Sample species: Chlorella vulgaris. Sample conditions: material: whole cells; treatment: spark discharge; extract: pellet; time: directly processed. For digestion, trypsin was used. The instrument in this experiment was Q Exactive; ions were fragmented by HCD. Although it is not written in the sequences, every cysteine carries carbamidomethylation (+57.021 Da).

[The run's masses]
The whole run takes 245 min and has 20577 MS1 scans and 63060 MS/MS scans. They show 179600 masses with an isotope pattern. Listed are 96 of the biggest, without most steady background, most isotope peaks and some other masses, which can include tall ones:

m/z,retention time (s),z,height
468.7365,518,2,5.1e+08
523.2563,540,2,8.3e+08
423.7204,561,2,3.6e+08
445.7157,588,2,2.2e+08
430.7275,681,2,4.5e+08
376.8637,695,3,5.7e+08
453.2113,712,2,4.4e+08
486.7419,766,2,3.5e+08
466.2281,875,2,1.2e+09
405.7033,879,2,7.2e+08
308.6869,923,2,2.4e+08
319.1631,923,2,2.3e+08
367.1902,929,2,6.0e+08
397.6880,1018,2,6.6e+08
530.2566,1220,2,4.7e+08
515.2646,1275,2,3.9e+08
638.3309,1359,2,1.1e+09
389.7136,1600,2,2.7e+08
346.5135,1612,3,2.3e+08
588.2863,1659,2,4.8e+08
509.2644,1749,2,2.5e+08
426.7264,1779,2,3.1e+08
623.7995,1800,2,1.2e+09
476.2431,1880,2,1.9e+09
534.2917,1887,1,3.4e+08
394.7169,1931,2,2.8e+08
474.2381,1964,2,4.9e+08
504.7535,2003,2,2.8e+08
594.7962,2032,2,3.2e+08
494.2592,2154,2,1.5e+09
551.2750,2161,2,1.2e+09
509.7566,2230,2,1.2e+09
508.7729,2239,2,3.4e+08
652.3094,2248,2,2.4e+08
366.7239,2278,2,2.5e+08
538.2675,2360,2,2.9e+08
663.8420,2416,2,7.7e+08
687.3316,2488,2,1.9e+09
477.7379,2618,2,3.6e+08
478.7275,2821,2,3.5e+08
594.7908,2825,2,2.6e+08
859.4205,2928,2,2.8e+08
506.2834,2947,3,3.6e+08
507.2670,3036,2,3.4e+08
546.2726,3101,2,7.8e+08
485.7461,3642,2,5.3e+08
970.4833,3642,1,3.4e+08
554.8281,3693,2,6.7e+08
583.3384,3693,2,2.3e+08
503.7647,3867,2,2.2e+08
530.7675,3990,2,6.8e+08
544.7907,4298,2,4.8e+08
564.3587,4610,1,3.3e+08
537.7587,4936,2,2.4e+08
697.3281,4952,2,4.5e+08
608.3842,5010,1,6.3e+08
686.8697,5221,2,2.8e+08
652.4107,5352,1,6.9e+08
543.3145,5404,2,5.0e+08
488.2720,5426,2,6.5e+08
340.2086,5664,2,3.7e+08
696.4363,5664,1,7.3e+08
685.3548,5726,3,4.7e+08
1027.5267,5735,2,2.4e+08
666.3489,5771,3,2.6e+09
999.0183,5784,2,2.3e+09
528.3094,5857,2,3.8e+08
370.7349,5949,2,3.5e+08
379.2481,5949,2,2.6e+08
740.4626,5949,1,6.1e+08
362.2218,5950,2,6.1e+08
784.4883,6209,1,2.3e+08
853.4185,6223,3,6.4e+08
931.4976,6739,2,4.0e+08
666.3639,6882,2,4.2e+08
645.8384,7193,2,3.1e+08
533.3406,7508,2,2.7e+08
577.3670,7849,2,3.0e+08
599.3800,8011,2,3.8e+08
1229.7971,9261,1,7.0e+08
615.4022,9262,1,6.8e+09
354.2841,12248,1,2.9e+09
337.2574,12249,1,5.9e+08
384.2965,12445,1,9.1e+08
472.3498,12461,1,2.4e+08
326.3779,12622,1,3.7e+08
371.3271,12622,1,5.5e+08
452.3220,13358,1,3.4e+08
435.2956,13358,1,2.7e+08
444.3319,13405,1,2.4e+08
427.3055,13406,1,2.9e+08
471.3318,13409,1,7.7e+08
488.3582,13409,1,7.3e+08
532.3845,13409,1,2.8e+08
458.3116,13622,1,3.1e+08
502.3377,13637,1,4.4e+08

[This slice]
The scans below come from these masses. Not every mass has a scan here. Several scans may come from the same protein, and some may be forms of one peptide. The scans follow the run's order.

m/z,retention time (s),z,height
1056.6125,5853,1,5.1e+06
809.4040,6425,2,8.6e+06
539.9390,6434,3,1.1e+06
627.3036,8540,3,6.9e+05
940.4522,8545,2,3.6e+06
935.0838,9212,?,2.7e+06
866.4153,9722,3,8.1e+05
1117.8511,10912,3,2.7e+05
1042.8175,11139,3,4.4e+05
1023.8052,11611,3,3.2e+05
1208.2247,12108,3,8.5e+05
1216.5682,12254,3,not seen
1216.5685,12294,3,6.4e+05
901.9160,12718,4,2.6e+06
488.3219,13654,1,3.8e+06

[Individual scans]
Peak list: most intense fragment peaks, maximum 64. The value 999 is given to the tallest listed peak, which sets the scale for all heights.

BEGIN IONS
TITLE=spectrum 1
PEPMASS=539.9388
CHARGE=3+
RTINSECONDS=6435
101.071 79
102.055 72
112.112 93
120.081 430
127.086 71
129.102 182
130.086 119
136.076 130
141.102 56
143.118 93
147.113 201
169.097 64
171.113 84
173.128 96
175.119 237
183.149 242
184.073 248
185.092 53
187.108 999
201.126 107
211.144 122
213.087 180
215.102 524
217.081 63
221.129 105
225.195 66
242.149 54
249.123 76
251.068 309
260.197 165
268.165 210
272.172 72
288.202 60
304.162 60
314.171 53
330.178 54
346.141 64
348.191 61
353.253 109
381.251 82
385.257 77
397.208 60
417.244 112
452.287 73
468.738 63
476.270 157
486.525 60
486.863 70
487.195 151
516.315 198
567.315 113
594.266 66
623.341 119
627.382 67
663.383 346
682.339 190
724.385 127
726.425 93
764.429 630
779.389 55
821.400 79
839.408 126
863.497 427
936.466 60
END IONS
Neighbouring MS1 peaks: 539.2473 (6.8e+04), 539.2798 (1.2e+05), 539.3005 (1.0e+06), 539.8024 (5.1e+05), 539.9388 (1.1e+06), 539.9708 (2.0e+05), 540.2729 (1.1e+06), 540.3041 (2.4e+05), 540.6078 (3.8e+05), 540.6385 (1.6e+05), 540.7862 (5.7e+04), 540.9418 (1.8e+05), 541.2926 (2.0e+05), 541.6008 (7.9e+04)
Marked peaks: immonium F at 120.081, a2 at 183.149, b3 at 268.165, y1 at 147.113, b7 at 682.339, y1-H2O at 129.102, y2 at 260.197, y4 at 476.270, y6 at 724.385, y7 at 839.408, b2 at 211.144, y5 at 623.341, y1-NH3 at 130.086, b6 at 567.315, a4 at 353.253, b4 at 381.251, y7-H2O at 821.400, b5 at 452.287, immonium E at 102.055, y8++ at 468.738, y8 at 936.466, b8 at 779.389, int. GLA at 242.149
Proposed sequence: PLGLADDPDTFSELK
Est. probability: 0.99

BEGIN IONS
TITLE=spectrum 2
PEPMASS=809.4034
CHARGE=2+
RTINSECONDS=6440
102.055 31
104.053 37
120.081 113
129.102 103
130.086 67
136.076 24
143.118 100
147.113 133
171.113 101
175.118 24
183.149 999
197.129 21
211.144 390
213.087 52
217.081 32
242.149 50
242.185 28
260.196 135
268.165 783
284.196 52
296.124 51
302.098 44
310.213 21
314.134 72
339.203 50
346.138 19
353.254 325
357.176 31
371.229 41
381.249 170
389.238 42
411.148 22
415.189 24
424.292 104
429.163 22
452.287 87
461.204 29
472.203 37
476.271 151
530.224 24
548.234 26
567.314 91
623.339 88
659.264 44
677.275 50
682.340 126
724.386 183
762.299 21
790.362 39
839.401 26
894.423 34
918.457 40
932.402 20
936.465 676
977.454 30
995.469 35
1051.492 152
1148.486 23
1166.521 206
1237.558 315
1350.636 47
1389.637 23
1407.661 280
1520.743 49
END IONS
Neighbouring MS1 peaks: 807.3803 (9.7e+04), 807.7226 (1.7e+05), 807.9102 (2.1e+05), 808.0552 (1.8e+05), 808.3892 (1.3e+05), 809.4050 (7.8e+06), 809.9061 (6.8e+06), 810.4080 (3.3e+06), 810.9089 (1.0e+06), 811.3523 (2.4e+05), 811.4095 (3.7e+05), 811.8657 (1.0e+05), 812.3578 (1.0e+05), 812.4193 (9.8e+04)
The same neutral mass as scan 1, in a different charge state and at about the same time. Recurring here: scan 1's b6, b7, y1, y2, y4, y5, y6 and y8.
Marked peaks: a2 at 183.149, b3 at 268.165, y8 at 936.465, b2 at 211.144, a4 at 353.254, y11 at 1237.558, y13 at 1407.661, y10 at 1166.521, y6 at 724.386, b4 at 381.249, y9 at 1051.492, y4 at 476.271, y2 at 260.196, y1 at 147.113, b7 at 682.340, immonium F at 120.081, a5 at 424.292, y1-H2O at 129.102, int. LG at 171.113, int. LG-CO at 143.118, b6 at 567.314, y5 at 623.339, b5 at 452.287, int. PDT at 314.134, y1-NH3 at 130.086, int. DP at 213.087, int. LGL at 284.196, int. PDT-H2O at 296.124, int. PDTFSE at 677.275, int. GLA at 242.149, y14 at 1520.743, y12 at 1350.636, int. ADD at 302.098, y3 at 389.238, y3-H2O at 371.229, y8-H2O at 918.457, b10 at 995.469, b9 at 894.423, int. DT at 217.081, int. GLAD at 357.176, immonium E at 102.055, b10-H2O at 977.454, int. PDTF at 461.204, y2-H2O at 242.185, int. PDTFS at 548.234, int. DPDT at 429.163
Proposed sequence: PLGLADDPDTFSELK
Est. probability: 0.99

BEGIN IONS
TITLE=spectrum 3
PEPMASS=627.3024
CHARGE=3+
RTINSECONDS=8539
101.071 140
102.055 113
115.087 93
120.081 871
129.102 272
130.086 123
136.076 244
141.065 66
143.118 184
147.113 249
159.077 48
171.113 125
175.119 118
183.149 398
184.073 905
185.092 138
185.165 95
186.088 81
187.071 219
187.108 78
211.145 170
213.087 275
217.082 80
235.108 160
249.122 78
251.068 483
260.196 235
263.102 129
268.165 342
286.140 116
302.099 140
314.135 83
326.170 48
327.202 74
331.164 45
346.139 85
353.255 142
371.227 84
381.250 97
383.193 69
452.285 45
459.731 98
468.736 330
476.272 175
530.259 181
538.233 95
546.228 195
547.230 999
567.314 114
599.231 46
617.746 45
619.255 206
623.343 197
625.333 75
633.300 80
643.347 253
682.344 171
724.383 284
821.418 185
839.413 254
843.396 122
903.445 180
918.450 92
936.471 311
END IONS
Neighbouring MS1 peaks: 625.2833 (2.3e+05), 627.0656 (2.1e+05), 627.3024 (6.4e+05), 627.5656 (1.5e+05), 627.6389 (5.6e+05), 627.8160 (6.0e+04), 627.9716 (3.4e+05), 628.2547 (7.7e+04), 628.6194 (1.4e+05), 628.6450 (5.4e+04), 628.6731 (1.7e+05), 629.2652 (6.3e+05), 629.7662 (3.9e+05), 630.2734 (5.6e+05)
Relative to scan 1, this peptide measures about 262.09 Da heavier. Shared peaks include that scan's y1, y2, y4, y5, y6, y7, y8 and y8++. Moved by the same mass: that scan's b3 to 530.259 (b5 here), b4 to 643.347 (b6 here).
Marked peaks: immonium F at 120.081, int. PLG at 268.165, y8++ at 468.736, y8 at 936.471, y6 at 724.383, y1-H2O at 129.102, y7 at 839.413, b6 at 643.347, y1 at 147.113, y2 at 260.196, y5 at 623.343, b5 at 530.259, y4 at 476.272, a2 at 235.108, int. ADD at 302.099, b2 at 263.102, y1-NH3 at 130.086, int. PLGLAD at 567.314, immonium E at 102.055, y8-H2O++ at 459.731, int. PLGL at 381.250, y8-H2O at 918.450, y3-H2O at 371.227, int. PDT at 314.135, b6-H2O at 625.333, int. DPLG at 383.193, int. DPL at 326.170, int. PLGLA at 452.285
Proposed sequence: FDPLGLADDPDTFSELK
Est. probability: 0.99

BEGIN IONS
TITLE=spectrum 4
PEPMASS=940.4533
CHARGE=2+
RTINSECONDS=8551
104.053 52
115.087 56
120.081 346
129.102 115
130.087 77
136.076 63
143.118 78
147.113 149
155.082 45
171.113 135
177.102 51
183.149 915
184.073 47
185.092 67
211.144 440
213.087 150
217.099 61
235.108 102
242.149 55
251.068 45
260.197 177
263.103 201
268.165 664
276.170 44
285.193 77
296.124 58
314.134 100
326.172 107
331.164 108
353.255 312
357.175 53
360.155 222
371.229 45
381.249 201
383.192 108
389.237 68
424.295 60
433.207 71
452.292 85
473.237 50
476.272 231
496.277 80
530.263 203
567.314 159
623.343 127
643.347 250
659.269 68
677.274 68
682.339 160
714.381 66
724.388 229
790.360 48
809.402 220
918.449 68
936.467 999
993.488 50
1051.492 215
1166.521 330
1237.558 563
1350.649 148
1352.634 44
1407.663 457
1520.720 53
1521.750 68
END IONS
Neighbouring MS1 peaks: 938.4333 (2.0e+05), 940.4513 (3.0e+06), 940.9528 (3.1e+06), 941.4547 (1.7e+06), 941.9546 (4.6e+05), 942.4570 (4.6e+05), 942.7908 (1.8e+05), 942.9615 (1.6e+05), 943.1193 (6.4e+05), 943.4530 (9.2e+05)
Same neutral mass as scan 3, in a different charge state and at about the same time. The peaks in common include scan 3's b5, b6, y1, y2, y4, y5, y6 and y8.
Marked peaks: y8 at 936.467, int. PL-CO at 183.149, int. PLG at 268.165, y11 at 1237.558, y13 at 1407.663, int. PL at 211.144, immonium F at 120.081, y10 at 1166.521, b6 at 643.347, y4 at 476.272, y6 at 724.388, b3 at 360.155, y15++ at 809.402, y9 at 1051.492, b5 at 530.263, int. PLGL at 381.249, b2 at 263.103, y2 at 260.197, int. PLGLAD at 567.314, int. DP at 213.087, y1 at 147.113, y12 at 1350.649, int. LG at 171.113, y5 at 623.343, y1-H2O at 129.102, int. DPLG at 383.192, int. DPL at 326.172, a2 at 235.108, int. PDT at 314.134, int. LG-CO at 143.118, y1-NH3 at 130.087, y8-H2O at 918.449, y3 at 389.237, int. PDTFSE at 677.274, int. DP-CO at 185.092, b7 at 714.381, int. PDT-H2O at 296.124, int. GLA at 242.149, int. GLAD at 357.175, b4 at 473.237, y3-H2O at 371.229
Proposed sequence: FDPLGLADDPDTFSELK
Est. probability: 0.99

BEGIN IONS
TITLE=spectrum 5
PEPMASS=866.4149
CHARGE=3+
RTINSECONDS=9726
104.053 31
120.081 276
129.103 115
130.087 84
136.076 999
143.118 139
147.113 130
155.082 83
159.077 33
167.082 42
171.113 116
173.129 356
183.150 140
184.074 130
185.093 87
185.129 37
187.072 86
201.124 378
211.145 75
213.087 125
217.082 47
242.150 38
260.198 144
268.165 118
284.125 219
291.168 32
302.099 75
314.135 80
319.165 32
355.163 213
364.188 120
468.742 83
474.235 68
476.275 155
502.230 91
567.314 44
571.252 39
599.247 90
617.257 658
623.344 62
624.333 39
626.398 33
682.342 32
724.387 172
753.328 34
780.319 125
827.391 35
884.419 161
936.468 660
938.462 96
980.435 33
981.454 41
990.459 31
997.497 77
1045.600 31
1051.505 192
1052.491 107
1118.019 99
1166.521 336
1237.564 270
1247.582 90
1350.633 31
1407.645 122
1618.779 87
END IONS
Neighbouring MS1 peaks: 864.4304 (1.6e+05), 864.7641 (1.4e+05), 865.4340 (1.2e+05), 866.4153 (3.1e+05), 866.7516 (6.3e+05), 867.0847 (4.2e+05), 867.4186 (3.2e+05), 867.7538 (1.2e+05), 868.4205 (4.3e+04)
Compared with scan 4, the neutral mass is about 717.33 Da heavier. Shared peaks include scan 4's y5, y6, y8, y9, y10, y11, y12 and y13. Shifted by that mass: scan 4's b2 to 980.435 (b9 here), b5 to 1247.582 (b12 here).
Marked peaks: immonium Y at 136.076, y8 at 936.468, int. PGEAFD at 617.257, b2 at 201.124, a2 at 173.129, y10 at 1166.521, immonium F at 120.081, y11 at 1237.564, int. PGE at 284.125, int. PGEA at 355.163, y9 at 1051.505, y6 at 724.387, y4 at 476.275, y2 at 260.198, int. PL-CO at 183.150, int. LG-CO at 143.118, y1 at 147.113, int. DP at 213.087, y13 at 1407.645, b3 at 364.188, int. PLG at 268.165, int. LG at 171.113, y1-H2O at 129.103, int. PGEAF at 502.230, b12 at 1247.582, int. DP-CO at 185.093, int. GE at 187.072, y1-NH3 at 130.087, int. PG at 155.082, y8++ at 468.742, int. PDT at 314.135, int. PL at 211.145, int. ADD at 302.099, y5 at 623.344, int. DT at 217.082, int. PLGLAD at 567.314, int. GLA at 242.150, int. LA at 185.129, b9 at 980.435, int. GE-CO at 159.077, y12 at 1350.633
Proposed sequence: SLYPGEAFDPLGLADDPDTFSELK
Est. probability: 0.99

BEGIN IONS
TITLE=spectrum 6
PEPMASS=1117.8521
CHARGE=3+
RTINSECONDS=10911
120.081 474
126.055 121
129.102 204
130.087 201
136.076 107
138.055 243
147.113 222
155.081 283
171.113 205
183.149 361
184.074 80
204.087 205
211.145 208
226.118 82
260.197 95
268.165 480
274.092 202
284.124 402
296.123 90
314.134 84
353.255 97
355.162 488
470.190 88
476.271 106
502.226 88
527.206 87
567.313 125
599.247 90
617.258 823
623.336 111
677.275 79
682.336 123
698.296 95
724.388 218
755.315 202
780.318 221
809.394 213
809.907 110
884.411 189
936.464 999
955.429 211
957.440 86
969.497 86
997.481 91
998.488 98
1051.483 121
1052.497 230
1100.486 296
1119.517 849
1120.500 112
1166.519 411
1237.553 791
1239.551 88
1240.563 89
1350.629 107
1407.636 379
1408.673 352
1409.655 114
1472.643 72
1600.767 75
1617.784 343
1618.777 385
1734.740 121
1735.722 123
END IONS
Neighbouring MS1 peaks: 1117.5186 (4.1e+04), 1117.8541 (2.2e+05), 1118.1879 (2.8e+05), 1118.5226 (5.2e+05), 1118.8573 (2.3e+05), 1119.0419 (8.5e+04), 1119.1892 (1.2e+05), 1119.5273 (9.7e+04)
Against scan 5, this peptide measures about 754.31 Da heavier. The peaks in common include that scan's y5, y6, y8, y9, y10, y11, y12 and y13. Moved by the same mass: that scan's b2 to 955.429 (b10 here), b9 to 1734.740 (b17 here).
Marked peaks: y8 at 936.464, y11 at 1237.553, int. PLG at 268.165, immonium F at 120.081, y10 at 1166.519, int. PGE at 284.124, y15 isotope at 1618.777, y13 at 1407.636, int. PL-CO at 183.149, y15 at 1617.784, b11-H2O at 1100.486, b2 at 155.081, y1 at 147.113, y6 at 724.388, y15++ at 809.394, b10 at 955.429, int. PL at 211.145, int. LG at 171.113, y1-H2O at 129.102, b8 at 755.315, y1-NH3 at 130.087, int. PLGLAD at 567.313, b17 at 1734.740, y9 at 1051.483, y5 at 623.336, y12 at 1350.629, immonium Y at 136.076, y4 at 476.271, y2 at 260.197, int. PDT-H2O at 296.123, int. PGEAF at 502.226, b6 at 527.206, int. PDT at 314.134, b3 at 226.118, int. PDTFSE at 677.275, y15-NH3 at 1600.767, b15 at 1472.643
Proposed sequence: GPAGEDLDSLYPGEAFDPLGLADDPDTFSELK
Est. probability: 0.99

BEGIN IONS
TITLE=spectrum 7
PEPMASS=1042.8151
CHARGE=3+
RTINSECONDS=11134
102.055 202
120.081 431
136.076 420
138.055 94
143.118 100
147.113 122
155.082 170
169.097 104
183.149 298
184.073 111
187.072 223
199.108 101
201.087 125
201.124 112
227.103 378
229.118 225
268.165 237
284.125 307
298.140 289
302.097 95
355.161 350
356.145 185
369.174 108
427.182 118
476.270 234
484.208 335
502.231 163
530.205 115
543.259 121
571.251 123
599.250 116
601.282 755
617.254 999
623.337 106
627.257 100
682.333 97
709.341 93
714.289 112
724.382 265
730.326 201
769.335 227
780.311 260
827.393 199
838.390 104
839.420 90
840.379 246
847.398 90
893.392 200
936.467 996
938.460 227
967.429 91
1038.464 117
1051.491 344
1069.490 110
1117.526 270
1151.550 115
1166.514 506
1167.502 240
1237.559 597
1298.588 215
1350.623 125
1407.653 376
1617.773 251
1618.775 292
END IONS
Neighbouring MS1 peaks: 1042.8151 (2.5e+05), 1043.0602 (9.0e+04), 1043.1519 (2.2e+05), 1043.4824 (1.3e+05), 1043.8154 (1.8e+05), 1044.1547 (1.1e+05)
Against scan 6, this peptide measures about 225.11 Da lighter. The peaks in common include scan 6's y6, y8, y9, y10, y11, y12, y13 and y15. Moved by the same mass: scan 6's b6 to 302.097 (b3 here), b8 to 530.205 (b5 here), b10 to 730.326 (b7 here).
Marked peaks: int. PGEAFD at 617.254, y8 at 936.467, y11 at 1237.559, y10 at 1166.514, immonium F at 120.081, immonium Y at 136.076, y13 at 1407.653, int. PGEA at 355.161, y9 at 1051.491, int. PGE at 284.125, y15 isotope at 1618.775, y21++ at 1117.526, y6 at 724.382, y15 at 1617.773, int. PLG at 268.165, y4 at 476.270, b2 at 187.072, immonium E at 102.055, b7 at 730.326, b8 at 893.392, int. PGEAF at 502.231, y12 at 1350.623, y1 at 147.113, b5 at 530.205, y5 at 623.337, b3 at 302.097, y7 at 839.420
Proposed sequence: GEDLDSLYPGEAFDPLGLADDPDTFSELK
Est. probability: 0.99

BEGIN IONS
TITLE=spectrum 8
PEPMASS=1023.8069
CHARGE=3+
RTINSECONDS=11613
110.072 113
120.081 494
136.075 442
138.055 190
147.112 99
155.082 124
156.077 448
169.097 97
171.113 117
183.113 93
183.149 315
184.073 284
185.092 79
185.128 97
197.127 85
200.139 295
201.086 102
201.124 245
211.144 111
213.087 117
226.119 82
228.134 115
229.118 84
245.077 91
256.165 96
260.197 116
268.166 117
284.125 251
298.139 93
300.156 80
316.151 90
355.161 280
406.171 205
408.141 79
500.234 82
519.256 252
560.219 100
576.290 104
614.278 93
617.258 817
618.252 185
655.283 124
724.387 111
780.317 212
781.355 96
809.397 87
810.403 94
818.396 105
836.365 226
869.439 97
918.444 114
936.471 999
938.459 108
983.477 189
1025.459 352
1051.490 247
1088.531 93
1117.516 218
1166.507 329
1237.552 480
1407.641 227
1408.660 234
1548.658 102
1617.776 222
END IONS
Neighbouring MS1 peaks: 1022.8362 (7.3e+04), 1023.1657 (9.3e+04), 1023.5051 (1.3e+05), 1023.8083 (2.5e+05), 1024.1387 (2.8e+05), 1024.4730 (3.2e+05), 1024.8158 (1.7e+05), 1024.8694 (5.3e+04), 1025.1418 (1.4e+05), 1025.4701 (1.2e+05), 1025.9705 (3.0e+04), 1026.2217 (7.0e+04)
Relative to scan 7, this peptide measures about 57.02 Da lighter. The peaks in common include scan 7's y6, y8, y9, y10, y11, y13, y15 and y21++. Shifted by that mass: that scan's b3 to 245.077 (b2 here), b8 to 836.365 (b7 here).
Marked peaks: y8 at 936.471, int. PGEAFD at 617.258, immonium F at 120.081, y11 at 1237.552, immonium Y at 136.075, y10 at 1166.507, int. PGEA at 355.161, int. PGE at 284.125, y9 at 1051.490, y13 at 1407.641, b7 at 836.365, y15 at 1617.776, y21++ at 1117.516, b6-H2O at 655.283, int. PLG at 268.166, y2 at 260.197, y8-H2O at 918.444, y6 at 724.387, b5 at 560.219, y1 at 147.112, int. LDS-H2O at 298.139, b2 at 245.077, int. LDS at 316.151, y15++ at 809.397, int. LAD at 300.156
Proposed sequence: EDLDSLYPGEAFDPLGLADDPDTFSELK
Est. probability: 0.90

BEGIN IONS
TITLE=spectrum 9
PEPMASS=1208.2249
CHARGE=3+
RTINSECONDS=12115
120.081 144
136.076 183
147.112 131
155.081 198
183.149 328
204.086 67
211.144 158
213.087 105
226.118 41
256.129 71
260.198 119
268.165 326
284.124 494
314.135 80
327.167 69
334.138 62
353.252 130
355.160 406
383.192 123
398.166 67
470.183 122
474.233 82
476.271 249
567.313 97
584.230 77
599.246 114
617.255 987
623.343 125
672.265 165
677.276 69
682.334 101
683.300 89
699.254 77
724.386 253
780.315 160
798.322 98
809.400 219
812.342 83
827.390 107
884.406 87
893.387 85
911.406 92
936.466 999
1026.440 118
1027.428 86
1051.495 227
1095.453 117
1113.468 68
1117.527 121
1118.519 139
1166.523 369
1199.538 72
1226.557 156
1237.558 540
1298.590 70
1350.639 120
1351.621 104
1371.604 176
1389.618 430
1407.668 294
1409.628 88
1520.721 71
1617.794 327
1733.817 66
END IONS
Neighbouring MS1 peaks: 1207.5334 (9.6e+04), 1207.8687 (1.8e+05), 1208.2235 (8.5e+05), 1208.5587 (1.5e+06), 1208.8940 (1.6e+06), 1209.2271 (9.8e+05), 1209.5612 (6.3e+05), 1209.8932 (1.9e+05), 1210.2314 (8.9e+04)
Relative to scan 6, this peptide measures about 271.12 Da heavier. Shared peaks include that scan's y6, y8, y9, y10, y11, y12, y15 and y15++. Moved by the same mass: scan 6's b6 to 798.322 (b9 here), b8 to 1026.440 (b11 here), b10 to 1226.557 (b13 here).
Marked peaks: y8 at 936.466, int. PGEAFD at 617.255, y11 at 1237.558, int. PGE at 284.124, b14 at 1389.618, int. PAGE at 355.160, y10 at 1166.523, int. PL-CO at 183.149, y15 at 1617.794, int. PLG at 268.165, y13 at 1407.668, y6 at 724.386, y4 at 476.271, y9 at 1051.495, y15++ at 809.400, int. GP at 155.081, immonium Y at 136.076, b14-H2O at 1371.604, b9-H2O at 780.315, int. PL at 211.144, b13 at 1226.557, immonium F at 120.081, y1 at 147.112, y5 at 623.343, int. DPLG at 383.192, y21++ at 1117.527, y12 at 1350.639, y2 at 260.198, b11 at 1026.440, b12-H2O at 1095.453, int. DP at 213.087, b9 at 798.322, int. PLGLAD at 567.313, b10 at 911.406, b8 at 683.300, b10-H2O at 893.387, int. PDT at 314.135, y14 at 1520.721, int. PDTFSE at 677.276, b12 at 1113.468, int. AFD at 334.138, int. GPA at 226.118
Proposed sequence: VN[+0.9840]GGPAGEDLDSLYPGEAFDPLGLADDPDTFSELK
Est. probability: 0.90

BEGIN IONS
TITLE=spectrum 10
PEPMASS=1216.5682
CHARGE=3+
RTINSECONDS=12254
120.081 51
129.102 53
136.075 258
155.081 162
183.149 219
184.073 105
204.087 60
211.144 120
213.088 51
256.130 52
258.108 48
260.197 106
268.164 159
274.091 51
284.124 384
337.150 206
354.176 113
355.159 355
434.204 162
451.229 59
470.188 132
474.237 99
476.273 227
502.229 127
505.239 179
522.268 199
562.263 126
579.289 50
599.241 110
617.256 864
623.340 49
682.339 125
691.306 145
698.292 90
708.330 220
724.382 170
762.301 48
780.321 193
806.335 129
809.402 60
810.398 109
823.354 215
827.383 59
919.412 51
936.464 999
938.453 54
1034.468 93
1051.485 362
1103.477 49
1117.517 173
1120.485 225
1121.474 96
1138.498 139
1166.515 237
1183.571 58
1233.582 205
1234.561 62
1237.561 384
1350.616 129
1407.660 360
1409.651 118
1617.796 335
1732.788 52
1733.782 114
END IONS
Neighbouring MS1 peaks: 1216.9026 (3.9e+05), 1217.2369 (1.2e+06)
Relative to scan 9, this peptide measures about 25.03 Da heavier. The peaks in common include that scan's y8, y10, y11, y12, y13, y15, y15++ and y21++. Shifted by that mass: scan 9's b8 to 708.330, b9 to 823.354, b11 to 1051.485, b12 to 1138.498.
Marked peaks: y8 at 936.464, int. PGEAFD at 617.256, y11 at 1237.561, int. PGE at 284.124, b11 at 1051.485, y13 at 1407.660, int. PAGE at 355.159, y15 at 1617.796, immonium Y at 136.075, y10 at 1166.515, y4 at 476.273, b12-H2O at 1120.485, b8 at 708.330, int. PL-CO at 183.149, b9 at 823.354, b4-NH3 at 337.150, b13-H2O at 1233.582, b6 at 522.268, b6-NH3 at 505.239, y21++ at 1117.517, y6 at 724.382, b5-NH3 at 434.204, int. GP at 155.081, int. PLG at 268.164, b8-NH3 at 691.306, b12 at 1138.498, int. PAGED at 470.188, b9-NH3 at 806.335, y12 at 1350.616, int. PGEAF at 502.229, b7-NH3 at 562.263, int. PL at 211.144, b4 at 354.176, y2 at 260.197, b12-NH3 at 1121.474, y9-NH3 at 1034.468, b13-NH3 at 1234.561, y15++ at 809.402, b5 at 451.229, y1-H2O at 129.102, immonium F at 120.081, int. DP at 213.088, b10-NH3 at 919.412, b7 at 579.289, y5 at 623.340, int. AGE at 258.108
Proposed sequence: [+26.0157]-VNGGPAGEDLDSLYPGEAFDPLGLADDPDTFSELK
Est. probability: 0.60
Also possible: none of these (prob. 0.40)

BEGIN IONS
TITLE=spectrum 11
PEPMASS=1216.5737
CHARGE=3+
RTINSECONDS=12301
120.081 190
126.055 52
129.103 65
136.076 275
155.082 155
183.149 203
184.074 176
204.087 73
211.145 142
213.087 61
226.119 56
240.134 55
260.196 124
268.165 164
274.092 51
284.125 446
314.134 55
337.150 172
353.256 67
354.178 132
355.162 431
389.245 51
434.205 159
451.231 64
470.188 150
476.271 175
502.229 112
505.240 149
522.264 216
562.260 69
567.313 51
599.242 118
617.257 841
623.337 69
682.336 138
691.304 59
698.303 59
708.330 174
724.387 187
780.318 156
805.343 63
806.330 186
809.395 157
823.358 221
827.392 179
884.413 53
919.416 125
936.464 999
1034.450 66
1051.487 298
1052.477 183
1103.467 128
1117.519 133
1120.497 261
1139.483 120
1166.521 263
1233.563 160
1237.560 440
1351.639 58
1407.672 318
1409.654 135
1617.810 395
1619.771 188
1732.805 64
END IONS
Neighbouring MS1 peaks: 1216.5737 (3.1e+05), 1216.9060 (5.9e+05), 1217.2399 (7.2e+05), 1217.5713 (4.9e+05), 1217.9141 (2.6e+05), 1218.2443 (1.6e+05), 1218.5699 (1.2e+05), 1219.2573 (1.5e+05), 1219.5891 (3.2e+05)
Relative to scan 9, the neutral mass is about 25.05 Da heavier. The peaks in common include that scan's y6, y8, y10, y11, y13, y15, y15++ and y21++. Moved by the same mass: that scan's b8 to 708.330, b9 to 823.358, b11 to 1051.487.
Marked peaks: y8 at 936.464, int. PGEAFD at 617.257, int. PGE at 284.125, y11 at 1237.560, int. PAGE at 355.162, y15 at 1617.810, y13 at 1407.672, b11 at 1051.487, immonium Y at 136.076, y10 at 1166.521, b12-H2O at 1120.497, b9 at 823.358, b6 at 522.264, int. PL-CO at 183.149, immonium F at 120.081, y6 at 724.387, b9-NH3 at 806.330, y4 at 476.271, b8 at 708.330, b4-NH3 at 337.150, int. PLG at 268.165, b13-H2O at 1233.563, b5-NH3 at 434.205, y15++ at 809.395, int. GP at 155.082, int. PAGED at 470.188, b6-NH3 at 505.240, int. PL at 211.145, y21++ at 1117.519, b4 at 354.178, b10-NH3 at 919.416, y2 at 260.196, int. PGEAF at 502.229, b7-NH3 at 562.260, y5 at 623.337, b11-NH3 at 1034.450, y1-H2O at 129.103, y16 at 1732.805, b5 at 451.231, b9-H2O at 805.343, int. DP at 213.087, b8-NH3 at 691.304, int. GPA at 226.119, int. PDT at 314.134, b2 at 240.134, int. PLGLAD at 567.313, y3 at 389.245
Proposed sequence: [+26.0157]-VNGGPAGEDLDSLYPGEAFDPLGLADDPDTFSELK
Est. probability: 0.65
Also possible: none of these (prob. 0.35)

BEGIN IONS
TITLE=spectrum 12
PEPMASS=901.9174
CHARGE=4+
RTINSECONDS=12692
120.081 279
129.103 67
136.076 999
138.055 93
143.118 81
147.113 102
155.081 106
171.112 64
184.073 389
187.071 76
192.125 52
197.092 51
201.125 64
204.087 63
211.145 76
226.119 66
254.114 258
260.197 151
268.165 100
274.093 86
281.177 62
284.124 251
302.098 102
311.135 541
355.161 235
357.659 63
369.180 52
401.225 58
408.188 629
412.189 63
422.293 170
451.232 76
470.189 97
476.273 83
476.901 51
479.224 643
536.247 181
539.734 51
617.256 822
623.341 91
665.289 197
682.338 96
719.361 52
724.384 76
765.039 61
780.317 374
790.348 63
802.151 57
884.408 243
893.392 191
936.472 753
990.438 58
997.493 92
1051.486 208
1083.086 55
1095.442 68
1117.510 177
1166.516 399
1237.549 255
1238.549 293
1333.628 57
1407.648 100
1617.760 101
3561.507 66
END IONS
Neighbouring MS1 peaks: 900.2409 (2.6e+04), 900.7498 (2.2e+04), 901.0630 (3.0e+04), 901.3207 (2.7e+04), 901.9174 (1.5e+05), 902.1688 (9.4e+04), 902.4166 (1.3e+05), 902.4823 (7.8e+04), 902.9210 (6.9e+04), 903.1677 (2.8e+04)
Compared with scan 9, this peptide measures about 18.01 Da lighter. The peaks in common include that scan's y5, y6, y8, y9, y10, y11, y13 and y21++. Moved by the same mass: scan 9's b8 to 665.289, b9 to 780.317, b10 to 893.392, b12 to 1095.442.
Marked peaks: immonium Y at 136.076, int. PGEAFD at 617.256, y8 at 936.472, b6 at 479.224, b5 at 408.188, b4 at 311.135, y10 at 1166.516, b9 at 780.317, y11 isotope at 1238.549, immonium F at 120.081, b3 at 254.114, y11 at 1237.549, int. PGE at 284.124, int. PAGE at 355.161, y9 at 1051.486, b8 at 665.289, b10 at 893.392, b7 at 536.247, y21++ at 1117.510, y2 at 260.197, int. GP at 155.081, int. GED at 302.098, y1 at 147.113, int. PLG at 268.165, y13 at 1407.648, int. PAGED at 470.189, y5 at 623.341, y4 at 476.273, int. LG-CO at 143.118, y6 at 724.384, int. PL at 211.145, a6 at 451.232, int. GE at 187.071, b12 at 1095.442, y1-H2O at 129.103, a3 at 226.119, int. SL at 201.125, int. LG at 171.112, y12-NH3 at 1333.628, b2 at 197.092
Proposed sequence: VN[-17.0265]GGPAGEDLDSLYPGEAFDPLGLADDPDTFSELK
Est. probability: 0.70
Also possible: none of these (prob. 0.30)

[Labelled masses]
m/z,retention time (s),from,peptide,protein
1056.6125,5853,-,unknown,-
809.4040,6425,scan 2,PLGLADDPDTFSELK,"Chlorophyll a-b binding protein, chloroplastic (A0A9D4Z099)"
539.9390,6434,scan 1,PLGLADDPDTFSELK,"Chlorophyll a-b binding protein, chloroplastic (A0A9D4Z099)"
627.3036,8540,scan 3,FDPLGLADDPDTFSELK,"Chlorophyll a-b binding protein, chloroplastic (A0A9D4Z099)"
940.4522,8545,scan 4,FDPLGLADDPDTFSELK,"Chlorophyll a-b binding protein, chloroplastic (A0A9D4Z099)"
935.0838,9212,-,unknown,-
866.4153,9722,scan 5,SLYPGEAFDPLGLADDPDTFSELK,"Chlorophyll a-b binding protein, chloroplastic (A0A9D4Z099)"
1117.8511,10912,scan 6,GPAGEDLDSLYPGEAFDPLGLADDPDTFSELK,"Chlorophyll a-b binding protein, chloroplastic (A0A9D4Z099)"
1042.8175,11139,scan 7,GEDLDSLYPGEAFDPLGLADDPDTFSELK,"Chlorophyll a-b binding protein, chloroplastic (A0A9D4Z099)"
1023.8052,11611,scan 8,EDLDSLYPGEAFDPLGLADDPDTFSELK,"Chlorophyll a-b binding protein, chloroplastic (A0A9D4Z099)"
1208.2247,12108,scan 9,VN[+0.9840]GGPAGEDLDSLYPGEAFDPLGLADDPDTFSELK,"Chlorophyll a-b binding protein, chloroplastic (A0A9D4Z099)"
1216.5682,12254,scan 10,[+26.0157]-VNGGPAGEDLDSLYPGEAFDPLGLADDPDTFSELK (uncertain),"Chlorophyll a-b binding protein, chloroplastic (A0A9D4Z099), if the peptide is right"
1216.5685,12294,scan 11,[+26.0157]-VNGGPAGEDLDSLYPGEAFDPLGLADDPDTFSELK (uncertain),"Chlorophyll a-b binding protein, chloroplastic (A0A9D4Z099), if the peptide is right"
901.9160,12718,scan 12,VN[-17.0265]GGPAGEDLDSLYPGEAFDPLGLADDPDTFSELK (uncertain),"Chlorophyll a-b binding protein, chloroplastic (A0A9D4Z099), if the peptide is right"
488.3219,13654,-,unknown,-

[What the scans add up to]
- Scans 1, 2, 3, 4, 5, 6, 7, 8 and 9: 7 peptides of Chlorophyll a-b binding protein, chloroplastic (D9Q98_001761, A0A9D4Z099). These scans cover residues 157-191 of its 248 residues. Scans 10, 11 and 12 may belong here too.